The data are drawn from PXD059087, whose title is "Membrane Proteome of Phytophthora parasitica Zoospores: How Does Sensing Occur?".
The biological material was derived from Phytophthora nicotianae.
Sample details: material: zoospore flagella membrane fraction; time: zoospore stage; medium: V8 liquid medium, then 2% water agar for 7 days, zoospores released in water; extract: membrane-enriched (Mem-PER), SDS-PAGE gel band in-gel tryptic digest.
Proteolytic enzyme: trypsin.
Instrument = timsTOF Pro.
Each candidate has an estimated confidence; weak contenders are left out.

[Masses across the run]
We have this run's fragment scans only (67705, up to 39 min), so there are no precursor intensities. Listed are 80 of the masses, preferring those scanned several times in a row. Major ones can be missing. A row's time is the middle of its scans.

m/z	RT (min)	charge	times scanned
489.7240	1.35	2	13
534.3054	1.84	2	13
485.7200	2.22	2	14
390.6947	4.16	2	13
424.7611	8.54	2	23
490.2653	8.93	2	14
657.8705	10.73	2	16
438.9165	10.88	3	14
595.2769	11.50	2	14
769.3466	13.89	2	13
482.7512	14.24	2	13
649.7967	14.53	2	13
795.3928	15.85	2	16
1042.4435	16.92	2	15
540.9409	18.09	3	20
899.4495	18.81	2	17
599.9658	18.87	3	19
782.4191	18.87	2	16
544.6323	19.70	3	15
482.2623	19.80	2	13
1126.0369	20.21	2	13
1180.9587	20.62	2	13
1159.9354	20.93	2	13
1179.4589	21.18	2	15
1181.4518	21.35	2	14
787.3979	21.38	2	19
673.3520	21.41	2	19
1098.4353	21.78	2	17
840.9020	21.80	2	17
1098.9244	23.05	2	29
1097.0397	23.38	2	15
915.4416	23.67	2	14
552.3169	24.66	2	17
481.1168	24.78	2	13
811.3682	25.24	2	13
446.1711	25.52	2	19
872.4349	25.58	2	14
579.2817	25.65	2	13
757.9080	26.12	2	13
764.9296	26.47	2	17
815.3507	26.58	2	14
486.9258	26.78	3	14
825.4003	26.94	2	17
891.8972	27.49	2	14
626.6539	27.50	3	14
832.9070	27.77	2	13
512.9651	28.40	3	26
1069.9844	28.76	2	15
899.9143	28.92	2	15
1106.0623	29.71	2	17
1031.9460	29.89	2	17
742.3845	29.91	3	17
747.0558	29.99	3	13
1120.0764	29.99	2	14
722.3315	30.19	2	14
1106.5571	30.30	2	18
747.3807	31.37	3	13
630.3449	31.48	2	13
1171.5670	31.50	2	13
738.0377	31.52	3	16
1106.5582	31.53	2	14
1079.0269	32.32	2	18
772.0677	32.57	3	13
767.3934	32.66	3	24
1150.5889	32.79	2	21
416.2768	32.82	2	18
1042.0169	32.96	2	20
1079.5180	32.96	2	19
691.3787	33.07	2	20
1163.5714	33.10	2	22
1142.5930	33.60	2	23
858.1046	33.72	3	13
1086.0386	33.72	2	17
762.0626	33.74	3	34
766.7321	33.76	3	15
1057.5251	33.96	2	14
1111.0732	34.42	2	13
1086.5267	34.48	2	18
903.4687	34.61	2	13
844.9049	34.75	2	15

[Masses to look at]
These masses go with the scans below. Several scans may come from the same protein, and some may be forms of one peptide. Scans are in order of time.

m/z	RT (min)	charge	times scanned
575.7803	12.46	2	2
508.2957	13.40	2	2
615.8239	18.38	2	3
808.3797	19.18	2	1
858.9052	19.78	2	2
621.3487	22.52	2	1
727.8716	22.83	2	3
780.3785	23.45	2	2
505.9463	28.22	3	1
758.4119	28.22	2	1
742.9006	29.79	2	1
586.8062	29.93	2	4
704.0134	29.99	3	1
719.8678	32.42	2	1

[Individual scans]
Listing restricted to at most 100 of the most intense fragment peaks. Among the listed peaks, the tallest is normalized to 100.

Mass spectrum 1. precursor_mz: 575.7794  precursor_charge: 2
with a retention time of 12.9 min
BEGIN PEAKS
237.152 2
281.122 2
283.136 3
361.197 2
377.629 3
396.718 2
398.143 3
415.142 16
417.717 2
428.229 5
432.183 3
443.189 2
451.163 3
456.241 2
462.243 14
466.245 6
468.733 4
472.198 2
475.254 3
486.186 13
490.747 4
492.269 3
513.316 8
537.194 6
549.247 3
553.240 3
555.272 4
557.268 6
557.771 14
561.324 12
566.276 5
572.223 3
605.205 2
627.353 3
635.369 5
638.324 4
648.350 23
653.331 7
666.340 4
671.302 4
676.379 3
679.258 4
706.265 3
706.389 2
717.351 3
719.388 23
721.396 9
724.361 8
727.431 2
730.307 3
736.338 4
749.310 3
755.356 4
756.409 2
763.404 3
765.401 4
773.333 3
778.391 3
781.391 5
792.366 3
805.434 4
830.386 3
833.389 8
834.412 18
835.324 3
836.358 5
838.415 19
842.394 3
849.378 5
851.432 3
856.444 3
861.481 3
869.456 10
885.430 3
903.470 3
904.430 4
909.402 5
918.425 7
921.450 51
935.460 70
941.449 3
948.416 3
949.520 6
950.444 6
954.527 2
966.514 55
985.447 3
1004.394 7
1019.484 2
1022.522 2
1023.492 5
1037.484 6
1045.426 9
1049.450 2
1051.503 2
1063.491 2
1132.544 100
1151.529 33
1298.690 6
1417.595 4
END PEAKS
Explained peaks: 361.197 (y2), 462.243 (y3), 561.324 (y4), 648.350 (y5), 719.388 (y6), 834.412 (y7), 417.717 (y7 2+), 921.450 (y8), 432.183 (b4), 904.430 (y8-NH3), 415.142 (b4-NH3), 486.186 (b5-NH3), 572.223 (b6-H2O), 671.302 (b7-H2O), 773.333 (b8-NH3)
Suggested sequence: QTSDASVTWR
Estimated probability: 0.99
Not ruled out: none
From: Uncharacterized protein (L914_15106, W2MT33)

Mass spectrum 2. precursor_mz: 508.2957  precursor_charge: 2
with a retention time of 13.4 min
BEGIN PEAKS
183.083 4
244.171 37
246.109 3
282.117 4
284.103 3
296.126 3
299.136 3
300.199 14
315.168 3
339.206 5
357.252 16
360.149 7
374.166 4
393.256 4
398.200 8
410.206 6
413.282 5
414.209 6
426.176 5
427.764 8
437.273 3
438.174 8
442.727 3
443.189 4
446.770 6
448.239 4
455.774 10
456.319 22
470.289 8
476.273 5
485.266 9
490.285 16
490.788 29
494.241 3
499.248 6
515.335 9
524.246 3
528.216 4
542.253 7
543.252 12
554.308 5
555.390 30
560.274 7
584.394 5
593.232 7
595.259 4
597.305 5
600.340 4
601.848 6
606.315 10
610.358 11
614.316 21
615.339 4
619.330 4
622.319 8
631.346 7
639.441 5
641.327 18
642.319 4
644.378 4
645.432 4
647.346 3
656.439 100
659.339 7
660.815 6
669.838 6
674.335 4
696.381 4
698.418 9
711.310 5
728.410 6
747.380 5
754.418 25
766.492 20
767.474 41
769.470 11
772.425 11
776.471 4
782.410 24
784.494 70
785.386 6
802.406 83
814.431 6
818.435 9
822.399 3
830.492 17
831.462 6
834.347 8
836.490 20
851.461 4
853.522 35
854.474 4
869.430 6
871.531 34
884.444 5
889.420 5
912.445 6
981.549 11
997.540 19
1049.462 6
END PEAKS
Explained peaks: 357.252 (y3), 456.319 (y4), 555.390 (y5), 656.439 (y6), 784.494 (y7), 871.531 (y8), 560.274 (b6), 659.339 (b7), 772.425 (b8), 766.492 (y7-H2O), 767.474 (y7-NH3), 853.522 (y8-H2O), 455.774 (y9-H2O 2+), 443.189 (b5-H2O), 641.327 (b7-H2O), 642.319 (b7-NH3), 754.418 (b8-H2O), 851.461 (b9-H2O), 631.346 (a7)
Suggested sequence: SGSQTVVLPK
Estimated probability: 0.99
Not ruled out: none
From: Uncharacterized protein (L914_15106, W2MT33)

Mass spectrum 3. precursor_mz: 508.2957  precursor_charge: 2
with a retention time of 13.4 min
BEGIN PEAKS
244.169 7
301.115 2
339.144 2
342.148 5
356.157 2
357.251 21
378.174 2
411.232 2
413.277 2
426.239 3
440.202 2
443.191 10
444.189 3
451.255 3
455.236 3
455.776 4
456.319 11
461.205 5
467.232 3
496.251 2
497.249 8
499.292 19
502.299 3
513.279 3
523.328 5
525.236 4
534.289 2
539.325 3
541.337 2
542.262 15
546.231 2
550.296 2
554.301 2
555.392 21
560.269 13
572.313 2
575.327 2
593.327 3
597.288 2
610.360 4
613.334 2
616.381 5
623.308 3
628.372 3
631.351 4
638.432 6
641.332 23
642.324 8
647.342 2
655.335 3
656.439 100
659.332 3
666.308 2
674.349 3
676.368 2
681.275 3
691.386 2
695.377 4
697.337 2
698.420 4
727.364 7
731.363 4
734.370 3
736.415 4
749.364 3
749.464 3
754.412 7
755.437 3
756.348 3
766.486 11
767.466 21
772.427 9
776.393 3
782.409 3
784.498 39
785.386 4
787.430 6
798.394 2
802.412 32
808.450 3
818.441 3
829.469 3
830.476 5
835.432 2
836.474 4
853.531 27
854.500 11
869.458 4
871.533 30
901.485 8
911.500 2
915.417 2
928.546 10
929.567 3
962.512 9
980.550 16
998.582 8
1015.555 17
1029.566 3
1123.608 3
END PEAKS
Same precursor as scan 2 and at about the same time. Shared peaks include scan 2's b7, b8, y3, y4, y5, y6, y7 and y8.
Explained peaks: 244.169 (y2), 357.251 (y3), 456.319 (y4), 555.392 (y5), 656.439 (y6), 784.498 (y7), 871.533 (y8), 928.546 (y9), 461.205 (b5), 560.269 (b6), 659.332 (b7), 772.427 (b8), 869.458 (b9), 638.432 (y6-H2O), 766.486 (y7-H2O), 767.466 (y7-NH3), 853.531 (y8-H2O), 854.500 (y8-NH3), 455.776 (y9-H2O 2+), 342.148 (b4-H2O), 443.191 (b5-H2O), 542.262 (b6-H2O), 641.332 (b7-H2O), 642.324 (b7-NH3), 754.412 (b8-H2O), 499.292 (parent-H2O 2+), 413.277 (int TVVL)
Suggested sequence: SGSQTVVLPK
Estimated probability: 0.99
Not ruled out: none
From: Uncharacterized protein (L914_15106, W2MT33)

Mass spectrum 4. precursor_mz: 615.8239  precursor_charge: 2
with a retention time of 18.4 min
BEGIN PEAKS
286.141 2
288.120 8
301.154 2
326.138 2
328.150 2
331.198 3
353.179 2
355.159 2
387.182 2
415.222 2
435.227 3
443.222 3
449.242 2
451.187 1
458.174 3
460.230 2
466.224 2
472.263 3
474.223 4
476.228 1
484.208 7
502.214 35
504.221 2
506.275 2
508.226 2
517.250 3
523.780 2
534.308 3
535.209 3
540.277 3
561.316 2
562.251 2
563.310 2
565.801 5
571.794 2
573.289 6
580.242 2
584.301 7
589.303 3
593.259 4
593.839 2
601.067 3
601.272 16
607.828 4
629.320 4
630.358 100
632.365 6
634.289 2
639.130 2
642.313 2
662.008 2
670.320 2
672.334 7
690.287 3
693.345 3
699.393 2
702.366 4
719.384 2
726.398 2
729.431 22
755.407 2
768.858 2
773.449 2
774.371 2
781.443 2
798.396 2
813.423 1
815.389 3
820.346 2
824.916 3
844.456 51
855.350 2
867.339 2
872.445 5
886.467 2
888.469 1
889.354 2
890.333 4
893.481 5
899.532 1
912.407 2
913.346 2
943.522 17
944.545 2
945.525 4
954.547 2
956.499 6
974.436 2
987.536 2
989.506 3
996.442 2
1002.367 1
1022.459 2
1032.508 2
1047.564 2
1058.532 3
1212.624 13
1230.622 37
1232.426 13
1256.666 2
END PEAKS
Explained peaks: 630.358 (y6), 729.431 (y7), 844.456 (y8), 943.522 (y9), 472.263 (y9 2+), 288.120 (b3), 387.182 (b4), 502.214 (b5), 601.272 (b6), 415.222 (y4-NH3), 484.208 (b5-H2O), 474.223 (a5), 573.289 (a6), 286.141 (int GEV)
Suggested sequence: TGEVDVPTGSIR
Estimated probability: 0.90
Not ruled out: none
From: Uncharacterized protein (L914_15106, W2MT33)

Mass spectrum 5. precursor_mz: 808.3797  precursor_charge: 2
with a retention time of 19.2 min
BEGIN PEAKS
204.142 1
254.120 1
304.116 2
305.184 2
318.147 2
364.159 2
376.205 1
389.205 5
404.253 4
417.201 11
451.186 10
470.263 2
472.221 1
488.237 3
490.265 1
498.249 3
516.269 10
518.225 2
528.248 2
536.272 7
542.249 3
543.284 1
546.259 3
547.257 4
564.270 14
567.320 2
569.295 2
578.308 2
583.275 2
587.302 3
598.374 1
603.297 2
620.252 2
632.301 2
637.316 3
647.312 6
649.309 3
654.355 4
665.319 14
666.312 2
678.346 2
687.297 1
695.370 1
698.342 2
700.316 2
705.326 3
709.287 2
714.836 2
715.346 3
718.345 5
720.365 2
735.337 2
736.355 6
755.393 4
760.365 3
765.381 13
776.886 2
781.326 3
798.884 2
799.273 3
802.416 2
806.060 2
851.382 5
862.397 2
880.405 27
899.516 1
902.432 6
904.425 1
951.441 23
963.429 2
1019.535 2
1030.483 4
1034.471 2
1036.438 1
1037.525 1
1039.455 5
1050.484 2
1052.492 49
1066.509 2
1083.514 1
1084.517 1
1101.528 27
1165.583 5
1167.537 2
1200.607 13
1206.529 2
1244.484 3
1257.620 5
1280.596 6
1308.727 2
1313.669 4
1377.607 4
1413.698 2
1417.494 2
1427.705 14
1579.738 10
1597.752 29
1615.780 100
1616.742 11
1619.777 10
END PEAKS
Explained peaks: 305.184 (y3), 490.265 (y5), 678.346 (y7), 765.381 (y8), 880.405 (y9), 951.441 (y10), 1052.492 (y11), 1165.583 (y12), 1280.596 (y13), 451.186 (b4), 564.270 (b5), 665.319 (b6), 736.355 (b7), 851.382 (b8), 1039.455 (b10), 862.397 (y9-H2O), 318.147 (b3-H2O), 546.259 (b5-H2O), 647.312 (b6-H2O), 718.345 (b7-H2O), 536.272 (a5), 304.116 (int DST)
Suggested sequence: STFDLTADSTSNASAK
Estimated probability: 0.99
Not ruled out: none
From: Uncharacterized protein (L914_15106, W2MT33)

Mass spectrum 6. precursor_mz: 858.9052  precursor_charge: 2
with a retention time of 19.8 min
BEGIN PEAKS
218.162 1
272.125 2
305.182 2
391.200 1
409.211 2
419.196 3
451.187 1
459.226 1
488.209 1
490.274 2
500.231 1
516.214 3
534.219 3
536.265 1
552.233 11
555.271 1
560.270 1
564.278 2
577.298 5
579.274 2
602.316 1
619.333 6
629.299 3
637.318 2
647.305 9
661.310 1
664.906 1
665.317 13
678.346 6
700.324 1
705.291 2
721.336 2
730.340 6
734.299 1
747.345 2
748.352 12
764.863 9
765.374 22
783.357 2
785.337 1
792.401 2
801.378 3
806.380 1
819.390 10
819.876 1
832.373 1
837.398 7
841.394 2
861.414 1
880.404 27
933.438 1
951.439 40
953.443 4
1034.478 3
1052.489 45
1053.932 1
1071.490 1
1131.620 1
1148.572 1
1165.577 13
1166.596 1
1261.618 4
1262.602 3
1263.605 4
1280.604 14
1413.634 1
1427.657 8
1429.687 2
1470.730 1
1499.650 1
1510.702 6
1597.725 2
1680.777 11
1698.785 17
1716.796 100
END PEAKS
Compared with scan 5, this peptide measures about 101.05 Da heavier. The peaks in common include that scan's y3, y7, y8, y9, y10, y11, y12 and y13. Moved by the same mass: scan 5's b4 to 552.233 (b5 here), b5 to 665.317 (b6 here), b7 to 837.398 (b8 here).
Explained peaks: 305.182 (y3), 577.298 (y6), 678.346 (y7), 765.374 (y8), 880.404 (y9), 951.439 (y10), 1052.489 (y11), 1165.577 (y12), 1280.604 (y13), 1427.657 (y14), 764.863 (y15 2+), 552.233 (b5), 665.317 (b6), 837.398 (b8), 1499.650 (b15), 560.270 (y6-NH3), 661.310 (y7-NH3), 933.438 (y10-H2O), 1034.478 (y11-H2O), 1262.602 (y13-H2O), 1510.702 (y15-H2O), 1597.725 (y16-H2O), 272.125 (b3-H2O), 419.196 (b4-H2O), 534.219 (b5-H2O), 647.305 (b6-H2O), 748.352 (b7-H2O), 819.390 (b8-H2O), 637.318 (a6), 1716.796 (parent), 451.187 (int STFD), 1263.605 (y13-H2O isotope)
Suggested sequence: TSTFDLTADSTSNASAK
Estimated probability: 0.99
Not ruled out: none
From: Uncharacterized protein (L914_15106, W2MT33)

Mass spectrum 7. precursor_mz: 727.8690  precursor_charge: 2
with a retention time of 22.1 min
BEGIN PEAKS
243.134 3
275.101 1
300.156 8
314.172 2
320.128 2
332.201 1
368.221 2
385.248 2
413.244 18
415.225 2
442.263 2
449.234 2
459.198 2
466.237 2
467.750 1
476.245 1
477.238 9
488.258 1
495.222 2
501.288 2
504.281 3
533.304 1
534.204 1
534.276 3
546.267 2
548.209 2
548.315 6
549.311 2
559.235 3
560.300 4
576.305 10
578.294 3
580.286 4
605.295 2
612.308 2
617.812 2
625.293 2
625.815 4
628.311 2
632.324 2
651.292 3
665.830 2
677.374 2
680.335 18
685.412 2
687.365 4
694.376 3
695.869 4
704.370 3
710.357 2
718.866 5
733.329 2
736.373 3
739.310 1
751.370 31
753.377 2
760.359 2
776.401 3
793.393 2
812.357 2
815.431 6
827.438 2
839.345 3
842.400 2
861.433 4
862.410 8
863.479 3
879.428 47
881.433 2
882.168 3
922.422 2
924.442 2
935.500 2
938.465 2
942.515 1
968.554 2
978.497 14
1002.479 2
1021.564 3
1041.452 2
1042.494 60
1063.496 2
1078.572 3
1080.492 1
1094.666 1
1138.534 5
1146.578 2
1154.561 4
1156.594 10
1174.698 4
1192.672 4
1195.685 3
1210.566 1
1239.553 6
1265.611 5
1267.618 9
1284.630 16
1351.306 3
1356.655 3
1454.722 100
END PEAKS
Explained peaks: 533.304 (y5), 680.335 (y6), 751.370 (y7), 879.428 (y8), 1042.494 (y9), 578.294 (y10 2+), 1284.630 (y11), 300.156 (b3), 413.244 (b4), 576.305 (b5), 704.370 (b6), 922.422 (b8), 815.431 (y8-CH4SO), 861.433 (y8-H2O), 862.410 (y8-NH3), 978.497 (y9-CH4SO), 1138.534 (y10-NH3), 1267.618 (y11-NH3), 385.248 (a4), 548.315 (a5), 695.869 (parent-CH4SO 2+), 718.866 (parent-H2O 2+), 1454.722 (parent), 243.134 (int EL), 314.172 (int AEL), 477.238 (int AELY)
Suggested sequence: VAELYQAM[Oxidation]ESLGK
Estimated probability: 0.99
Not ruled out: none
From: Uncharacterized protein (L914_15106, W2MT33)

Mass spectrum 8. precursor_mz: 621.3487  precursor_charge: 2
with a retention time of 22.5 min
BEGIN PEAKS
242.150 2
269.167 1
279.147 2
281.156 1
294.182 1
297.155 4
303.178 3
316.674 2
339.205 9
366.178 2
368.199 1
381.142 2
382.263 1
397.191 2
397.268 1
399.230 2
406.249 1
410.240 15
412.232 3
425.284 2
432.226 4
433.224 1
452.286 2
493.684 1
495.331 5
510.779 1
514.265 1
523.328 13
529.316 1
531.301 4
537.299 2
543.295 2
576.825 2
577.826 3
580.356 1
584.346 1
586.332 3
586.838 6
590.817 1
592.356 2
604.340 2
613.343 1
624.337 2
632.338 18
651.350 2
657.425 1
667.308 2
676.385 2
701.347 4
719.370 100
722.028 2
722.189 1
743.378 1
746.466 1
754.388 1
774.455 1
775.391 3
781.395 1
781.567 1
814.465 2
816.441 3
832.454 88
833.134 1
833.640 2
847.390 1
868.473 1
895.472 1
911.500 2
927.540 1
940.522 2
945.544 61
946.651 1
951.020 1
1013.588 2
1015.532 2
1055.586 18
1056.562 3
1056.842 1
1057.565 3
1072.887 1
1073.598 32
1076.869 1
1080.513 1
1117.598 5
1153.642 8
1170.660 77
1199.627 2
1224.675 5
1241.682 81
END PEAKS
Explained peaks: 303.178 (y2), 432.226 (y3), 632.338 (y5), 316.674 (y5 2+), 719.370 (y6), 832.454 (y7), 945.544 (y8), 1073.598 (y9), 537.299 (y9 2+), 1170.660 (y10), 297.155 (b3), 410.240 (b4), 523.328 (b5), 514.265 (y4-NH3), 701.347 (y6-H2O), 927.540 (y8-H2O), 1055.586 (y9-H2O), 1056.562 (y9-NH3), 1153.642 (y10-NH3), 576.825 (y10-H2O 2+), 279.147 (b3-H2O), 592.356 (b6-H2O), 495.331 (a5), 1241.682 (parent), 242.150 (int QL), 339.205 (int PQL), 452.286 (int PQLL), 1057.565 (y9-NH3 isotope)
Suggested sequence: APQLLSTVEQR
Estimated probability: 0.99
Not ruled out: none
From: Uncharacterized protein (L914_15106, W2MT33)

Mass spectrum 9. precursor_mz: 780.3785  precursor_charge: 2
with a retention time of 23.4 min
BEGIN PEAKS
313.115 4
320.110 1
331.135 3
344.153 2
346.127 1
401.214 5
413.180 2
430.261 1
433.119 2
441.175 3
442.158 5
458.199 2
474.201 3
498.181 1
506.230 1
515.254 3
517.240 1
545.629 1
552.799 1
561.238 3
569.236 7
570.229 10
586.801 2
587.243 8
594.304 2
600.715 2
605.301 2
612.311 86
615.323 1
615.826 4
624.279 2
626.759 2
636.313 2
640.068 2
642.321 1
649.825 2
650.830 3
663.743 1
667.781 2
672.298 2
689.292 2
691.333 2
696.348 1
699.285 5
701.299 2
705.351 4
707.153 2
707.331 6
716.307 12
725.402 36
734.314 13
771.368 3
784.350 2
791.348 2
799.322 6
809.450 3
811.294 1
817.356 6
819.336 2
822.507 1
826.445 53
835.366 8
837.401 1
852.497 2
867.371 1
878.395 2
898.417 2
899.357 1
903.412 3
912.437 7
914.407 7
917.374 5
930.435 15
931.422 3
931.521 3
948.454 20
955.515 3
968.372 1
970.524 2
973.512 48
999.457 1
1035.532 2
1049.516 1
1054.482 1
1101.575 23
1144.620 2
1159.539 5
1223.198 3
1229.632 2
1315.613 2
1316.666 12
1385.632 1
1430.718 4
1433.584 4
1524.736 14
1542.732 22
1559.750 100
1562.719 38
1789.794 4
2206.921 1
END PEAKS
Explained peaks: 401.214 (y3), 515.254 (y4), 612.311 (y5), 725.402 (y6), 826.445 (y7), 973.512 (y8), 1101.575 (y9), 1229.632 (y10), 615.323 (y10 2+), 1316.666 (y11), 1430.718 (y12), 587.243 (b5), 734.314 (b6), 835.366 (b7), 948.454 (b8), 1159.539 (b10), 1385.632 (b12), 594.304 (y5-H2O), 955.515 (y8-H2O), 649.825 (y11-H2O 2+), 707.331 (y12-NH3 2+), 313.115 (b3-H2O), 441.175 (b4-H2O), 442.158 (b4-NH3), 569.236 (b5-H2O), 716.307 (b6-H2O), 817.356 (b7-H2O), 930.435 (b8-H2O), 931.422 (b8-NH3), 771.368 (parent-H2O 2+), 1559.750 (parent), 458.199 (int NSQQ)
Suggested sequence: ENSQQFTLPNPER
Estimated probability: 0.99
Not ruled out: none
From: Uncharacterized protein (L914_15106, W2MT33)

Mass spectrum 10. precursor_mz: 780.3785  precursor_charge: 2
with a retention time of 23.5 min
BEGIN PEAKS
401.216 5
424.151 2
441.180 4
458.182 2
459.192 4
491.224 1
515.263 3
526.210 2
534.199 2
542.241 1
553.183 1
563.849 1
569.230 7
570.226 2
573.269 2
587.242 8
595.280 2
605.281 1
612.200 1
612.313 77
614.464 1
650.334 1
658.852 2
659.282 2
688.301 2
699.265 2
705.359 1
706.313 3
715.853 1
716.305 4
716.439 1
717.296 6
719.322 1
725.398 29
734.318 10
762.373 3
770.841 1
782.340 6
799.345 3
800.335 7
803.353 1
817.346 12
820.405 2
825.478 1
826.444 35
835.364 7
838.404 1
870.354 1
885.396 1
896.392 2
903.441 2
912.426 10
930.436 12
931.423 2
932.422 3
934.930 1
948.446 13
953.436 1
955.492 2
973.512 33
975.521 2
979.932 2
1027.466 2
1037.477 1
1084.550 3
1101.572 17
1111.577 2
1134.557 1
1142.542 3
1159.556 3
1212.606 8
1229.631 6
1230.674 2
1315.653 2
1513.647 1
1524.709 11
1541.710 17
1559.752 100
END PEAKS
The same precursor as scan 9 and at about the same time. Shared peaks include scan 9's y3, y4, y5, y6, y7, y8, y9 and y10.
Explained peaks: 401.216 (y3), 515.263 (y4), 612.313 (y5), 725.398 (y6), 826.444 (y7), 973.512 (y8), 1101.572 (y9), 1229.631 (y10), 715.853 (y12 2+), 459.192 (b4), 587.242 (b5), 734.318 (b6), 835.364 (b7), 948.446 (b8), 1159.556 (b10), 595.280 (y5-NH3), 955.492 (y8-H2O), 1084.550 (y9-NH3), 1212.606 (y10-NH3), 441.180 (b4-H2O), 569.230 (b5-H2O), 570.226 (b5-NH3), 716.305 (b6-H2O), 717.296 (b6-NH3), 817.346 (b7-H2O), 930.436 (b8-H2O), 931.423 (b8-NH3), 1559.752 (parent), 491.224 (int SQQF)
Suggested sequence: ENSQQFTLPNPER
Estimated probability: 0.99
Not ruled out: none
From: Uncharacterized protein (L914_15106, W2MT33)

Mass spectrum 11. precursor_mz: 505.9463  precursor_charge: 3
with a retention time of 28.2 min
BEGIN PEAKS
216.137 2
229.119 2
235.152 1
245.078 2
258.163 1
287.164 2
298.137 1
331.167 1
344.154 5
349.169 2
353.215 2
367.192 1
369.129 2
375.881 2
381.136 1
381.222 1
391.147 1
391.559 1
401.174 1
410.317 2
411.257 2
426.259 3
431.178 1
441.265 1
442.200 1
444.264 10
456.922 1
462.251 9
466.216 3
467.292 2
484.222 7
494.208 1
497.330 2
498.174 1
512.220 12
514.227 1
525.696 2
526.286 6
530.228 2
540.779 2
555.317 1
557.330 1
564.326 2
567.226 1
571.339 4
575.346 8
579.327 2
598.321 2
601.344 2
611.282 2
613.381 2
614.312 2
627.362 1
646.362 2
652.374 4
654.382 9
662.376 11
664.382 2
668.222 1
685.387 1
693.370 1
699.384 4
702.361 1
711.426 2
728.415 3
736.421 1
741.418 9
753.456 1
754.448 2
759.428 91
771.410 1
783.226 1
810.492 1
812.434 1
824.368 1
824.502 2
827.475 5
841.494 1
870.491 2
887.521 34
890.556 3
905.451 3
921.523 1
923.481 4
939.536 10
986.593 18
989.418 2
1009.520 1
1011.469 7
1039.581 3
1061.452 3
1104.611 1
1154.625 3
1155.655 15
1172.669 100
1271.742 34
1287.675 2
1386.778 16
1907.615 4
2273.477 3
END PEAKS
Explained peaks: 349.169 (y3), 462.251 (y4), 575.346 (y5), 662.376 (y6), 759.428 (y7), 887.521 (y8), 444.264 (y8 2+), 986.593 (y9), 1172.669 (y10), 1271.742 (y11), 1386.778 (y12), 245.078 (b2), 530.228 (b4), 216.137 (y2-H2O), 331.167 (y3-H2O), 557.330 (y5-H2O), 741.418 (y7-H2O), 870.491 (y8-NH3), 1155.655 (y10-NH3), 627.362 (y11-H2O 2+), 512.220 (b4-H2O), 611.282 (b5-H2O), 229.119 (int LD), 526.286 (int PSLLD)
Suggested sequence: EDVWVKPSLLDSK
Estimated probability: 0.90
Not ruled out: none
From: Uncharacterized protein (L914_15106, W2MT33)

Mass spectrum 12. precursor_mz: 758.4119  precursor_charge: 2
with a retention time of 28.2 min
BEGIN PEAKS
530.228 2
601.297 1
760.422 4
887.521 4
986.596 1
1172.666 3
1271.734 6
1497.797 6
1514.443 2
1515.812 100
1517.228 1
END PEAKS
The same neutral mass as scan 11, in a different charge state and at about the same time. Recurring here: that scan's b4, y8, y9, y10 and y11.
Explained peaks: 887.521 (y8), 986.596 (y9), 1172.666 (y10), 1271.734 (y11), 530.228 (b4), 1515.812 (parent)
Suggested sequence: EDVWVKPSLLDSK
Estimated probability: 0.90
Not ruled out: none
From: Uncharacterized protein (L914_15106, W2MT33)

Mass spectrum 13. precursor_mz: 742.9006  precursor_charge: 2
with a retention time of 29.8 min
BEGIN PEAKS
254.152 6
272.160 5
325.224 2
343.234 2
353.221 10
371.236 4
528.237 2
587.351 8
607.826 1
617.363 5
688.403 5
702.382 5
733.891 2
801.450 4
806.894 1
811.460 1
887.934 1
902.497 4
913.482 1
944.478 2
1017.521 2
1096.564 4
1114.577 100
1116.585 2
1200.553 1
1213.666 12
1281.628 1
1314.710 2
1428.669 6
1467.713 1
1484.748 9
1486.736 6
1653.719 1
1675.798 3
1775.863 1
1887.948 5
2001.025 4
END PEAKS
Explained peaks: 587.351 (y5), 702.382 (y6), 801.450 (y7), 902.497 (y8), 1017.521 (y9), 1114.577 (y10), 1213.666 (y11), 1314.710 (y12), 272.160 (b3), 371.236 (b4), 1096.564 (b11), 254.152 (b3-H2O), 353.221 (b4-H2O), 343.234 (a4), 733.891 (parent-H2O 2+)
Suggested sequence: GITVPDTVDPTTLR
Estimated probability: 0.99
Not ruled out: none
From: Uncharacterized protein (L914_15106, W2MT33)

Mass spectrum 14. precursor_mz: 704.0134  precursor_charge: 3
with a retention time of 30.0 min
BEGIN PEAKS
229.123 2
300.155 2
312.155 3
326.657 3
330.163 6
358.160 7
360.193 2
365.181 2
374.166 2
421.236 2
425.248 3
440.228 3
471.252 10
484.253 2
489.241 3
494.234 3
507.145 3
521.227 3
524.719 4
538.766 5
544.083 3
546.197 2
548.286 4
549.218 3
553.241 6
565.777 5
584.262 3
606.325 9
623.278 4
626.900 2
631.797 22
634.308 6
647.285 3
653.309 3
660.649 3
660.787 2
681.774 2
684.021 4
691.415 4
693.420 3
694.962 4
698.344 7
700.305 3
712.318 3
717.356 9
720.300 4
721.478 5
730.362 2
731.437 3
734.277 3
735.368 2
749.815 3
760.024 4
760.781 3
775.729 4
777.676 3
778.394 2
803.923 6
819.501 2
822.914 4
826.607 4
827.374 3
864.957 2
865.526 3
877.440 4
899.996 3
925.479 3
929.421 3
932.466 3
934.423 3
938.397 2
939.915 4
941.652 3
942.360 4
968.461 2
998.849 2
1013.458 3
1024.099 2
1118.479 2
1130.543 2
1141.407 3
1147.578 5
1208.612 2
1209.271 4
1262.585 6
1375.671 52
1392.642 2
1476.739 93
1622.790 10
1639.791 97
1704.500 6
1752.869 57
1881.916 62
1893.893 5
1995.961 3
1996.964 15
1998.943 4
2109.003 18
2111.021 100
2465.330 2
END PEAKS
Explained peaks: 731.437 (y6), 538.766 (y9 2+), 1147.578 (y10), 1262.585 (y11), 631.797 (y11 2+), 1375.671 (y12), 1476.739 (y13), 1639.791 (y14), 1752.869 (y15), 1881.916 (y16), 1996.964 (y17), 358.160 (b3), 471.252 (b4), 634.308 (b5), 735.368 (b6), 1130.543 (y10-NH3), 565.777 (y10-NH3 2+), 623.278 (y11-NH3 2+), 730.362 (y13-NH3 2+), 932.466 (y16-H2O 2+), 717.356 (b6-H2O), 330.163 (a3), 698.344 (parent-NH3 3+), 300.155 (int LDA), 521.227 (int DELY)
Suggested sequence: LDELYTLDADDDRVDITK
Estimated probability: 0.99
Not ruled out: none
From: Uncharacterized protein (L914_15106, W2MT33)

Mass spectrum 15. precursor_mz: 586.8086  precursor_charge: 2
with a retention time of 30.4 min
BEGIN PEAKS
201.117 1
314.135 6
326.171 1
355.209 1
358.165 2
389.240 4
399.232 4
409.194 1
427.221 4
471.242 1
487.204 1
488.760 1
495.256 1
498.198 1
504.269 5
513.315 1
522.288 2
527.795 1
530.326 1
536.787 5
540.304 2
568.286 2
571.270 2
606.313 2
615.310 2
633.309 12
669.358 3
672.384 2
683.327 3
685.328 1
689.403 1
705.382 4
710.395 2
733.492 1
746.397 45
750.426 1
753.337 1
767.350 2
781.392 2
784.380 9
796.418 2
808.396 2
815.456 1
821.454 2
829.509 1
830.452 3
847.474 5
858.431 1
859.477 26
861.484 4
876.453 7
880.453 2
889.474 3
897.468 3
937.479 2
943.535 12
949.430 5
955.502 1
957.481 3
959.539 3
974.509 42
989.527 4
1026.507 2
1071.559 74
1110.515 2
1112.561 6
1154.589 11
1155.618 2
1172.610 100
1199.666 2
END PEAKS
Explained peaks: 389.240 (y3), 504.269 (y4), 633.309 (y5), 746.397 (y6), 859.477 (y7), 974.509 (y8), 1071.559 (y9), 314.135 (b3), 427.221 (b4), 540.304 (b5), 669.358 (b6), 784.380 (b7), 897.468 (b8), 1026.507 (b9), 615.310 (y5-H2O), 957.481 (y8-NH3), 522.288 (b5-H2O), 1172.610 (parent), 326.171 (int PDI), 358.165 (int LED), 487.204 (int EDIE), 683.327 (int PDILED)
Suggested sequence: TPDILEDIEK
Estimated probability: 0.99
Not ruled out: none
From: Uncharacterized protein (L914_15106, W2MT33)

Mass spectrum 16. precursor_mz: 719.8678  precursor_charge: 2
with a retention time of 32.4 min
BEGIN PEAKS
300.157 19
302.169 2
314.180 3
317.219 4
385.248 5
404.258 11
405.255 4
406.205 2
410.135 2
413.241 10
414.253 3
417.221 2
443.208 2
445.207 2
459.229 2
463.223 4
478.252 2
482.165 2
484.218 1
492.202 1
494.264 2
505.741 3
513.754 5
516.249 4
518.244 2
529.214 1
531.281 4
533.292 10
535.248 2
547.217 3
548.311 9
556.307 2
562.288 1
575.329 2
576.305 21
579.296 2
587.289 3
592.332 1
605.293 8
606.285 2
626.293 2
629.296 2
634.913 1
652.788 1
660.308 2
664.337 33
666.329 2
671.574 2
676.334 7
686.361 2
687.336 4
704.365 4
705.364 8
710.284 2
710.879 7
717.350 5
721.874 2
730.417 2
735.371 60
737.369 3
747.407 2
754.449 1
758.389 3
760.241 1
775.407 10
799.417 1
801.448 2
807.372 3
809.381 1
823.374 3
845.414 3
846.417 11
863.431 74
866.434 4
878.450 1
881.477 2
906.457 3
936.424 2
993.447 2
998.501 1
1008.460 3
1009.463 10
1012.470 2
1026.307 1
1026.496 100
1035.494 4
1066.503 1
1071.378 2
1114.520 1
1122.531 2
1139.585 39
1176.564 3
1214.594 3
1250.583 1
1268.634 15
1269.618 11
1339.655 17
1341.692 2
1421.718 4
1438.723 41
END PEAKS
Relative to scan 7, this peptide measures about 16.00 Da lighter. Shared peaks include that scan's b3, b4, b5, b6 and y5. Shifted by that mass: scan 7's y6 to 664.337, y7 to 735.371, y8 to 863.431, y9 to 1026.496, y11 to 1268.634.
Explained peaks: 317.219 (y3), 404.258 (y4), 533.292 (y5), 664.337 (y6), 735.371 (y7), 863.431 (y8), 1026.496 (y9), 513.754 (y9 2+), 1139.585 (y10), 1268.634 (y11), 1339.655 (y12), 300.157 (b3), 413.241 (b4), 576.305 (b5), 704.365 (b6), 775.407 (b7), 906.457 (b8), 1035.494 (b9), 1122.531 (b10), 717.350 (y7-H2O), 845.414 (y8-H2O), 846.417 (y8-NH3), 1009.463 (y9-NH3), 626.293 (y11-NH3 2+), 686.361 (b6-H2O), 687.336 (b6-NH3), 758.389 (b7-NH3), 385.248 (a4), 548.311 (a5), 747.407 (a7), 878.450 (a8), 1438.723 (parent)
Suggested sequence: VAELYQAMESLGK
Estimated probability: 0.99
Not ruled out: none
From: Uncharacterized protein (L914_15106, W2MT33)

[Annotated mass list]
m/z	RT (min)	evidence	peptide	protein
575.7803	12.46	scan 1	QTSDASVTWR	Uncharacterized protein (W2MT33)
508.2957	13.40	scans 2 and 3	SGSQTVVLPK	Uncharacterized protein (W2MT33)
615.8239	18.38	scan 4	TGEVDVPTGSIR	Uncharacterized protein (W2MT33)
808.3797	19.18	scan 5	STFDLTADSTSNASAK	Uncharacterized protein (W2MT33)
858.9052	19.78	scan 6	TSTFDLTADSTSNASAK	Uncharacterized protein (W2MT33)
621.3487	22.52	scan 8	APQLLSTVEQR	Uncharacterized protein (W2MT33)
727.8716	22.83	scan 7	VAELYQAM[Oxidation]ESLGK	Uncharacterized protein (W2MT33)
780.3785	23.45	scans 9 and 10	ENSQQFTLPNPER	Uncharacterized protein (W2MT33)
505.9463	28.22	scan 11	EDVWVKPSLLDSK	Uncharacterized protein (W2MT33)
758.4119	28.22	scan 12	EDVWVKPSLLDSK	Uncharacterized protein (W2MT33)
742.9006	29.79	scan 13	GITVPDTVDPTTLR	Uncharacterized protein (W2MT33)
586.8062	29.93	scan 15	TPDILEDIEK	Uncharacterized protein (W2MT33)
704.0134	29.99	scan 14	LDELYTLDADDDRVDITK	Uncharacterized protein (W2MT33)
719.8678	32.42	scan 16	VAELYQAMESLGK	Uncharacterized protein (W2MT33)

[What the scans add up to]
- Scans 1, 2, 3, 4, 5, 6, 7, 8, 9, 10, 11, 12, 13, 14, 15 and 16: 12 peptides of Uncharacterized protein (L914_15106, W2MT33). These scans cover residues 3504-3515, 3600-3609, 3894-3911, 4174-4183, 4226-4236, 4481-4520, 4538-4563 and 4623-4636 of its 5308 residues.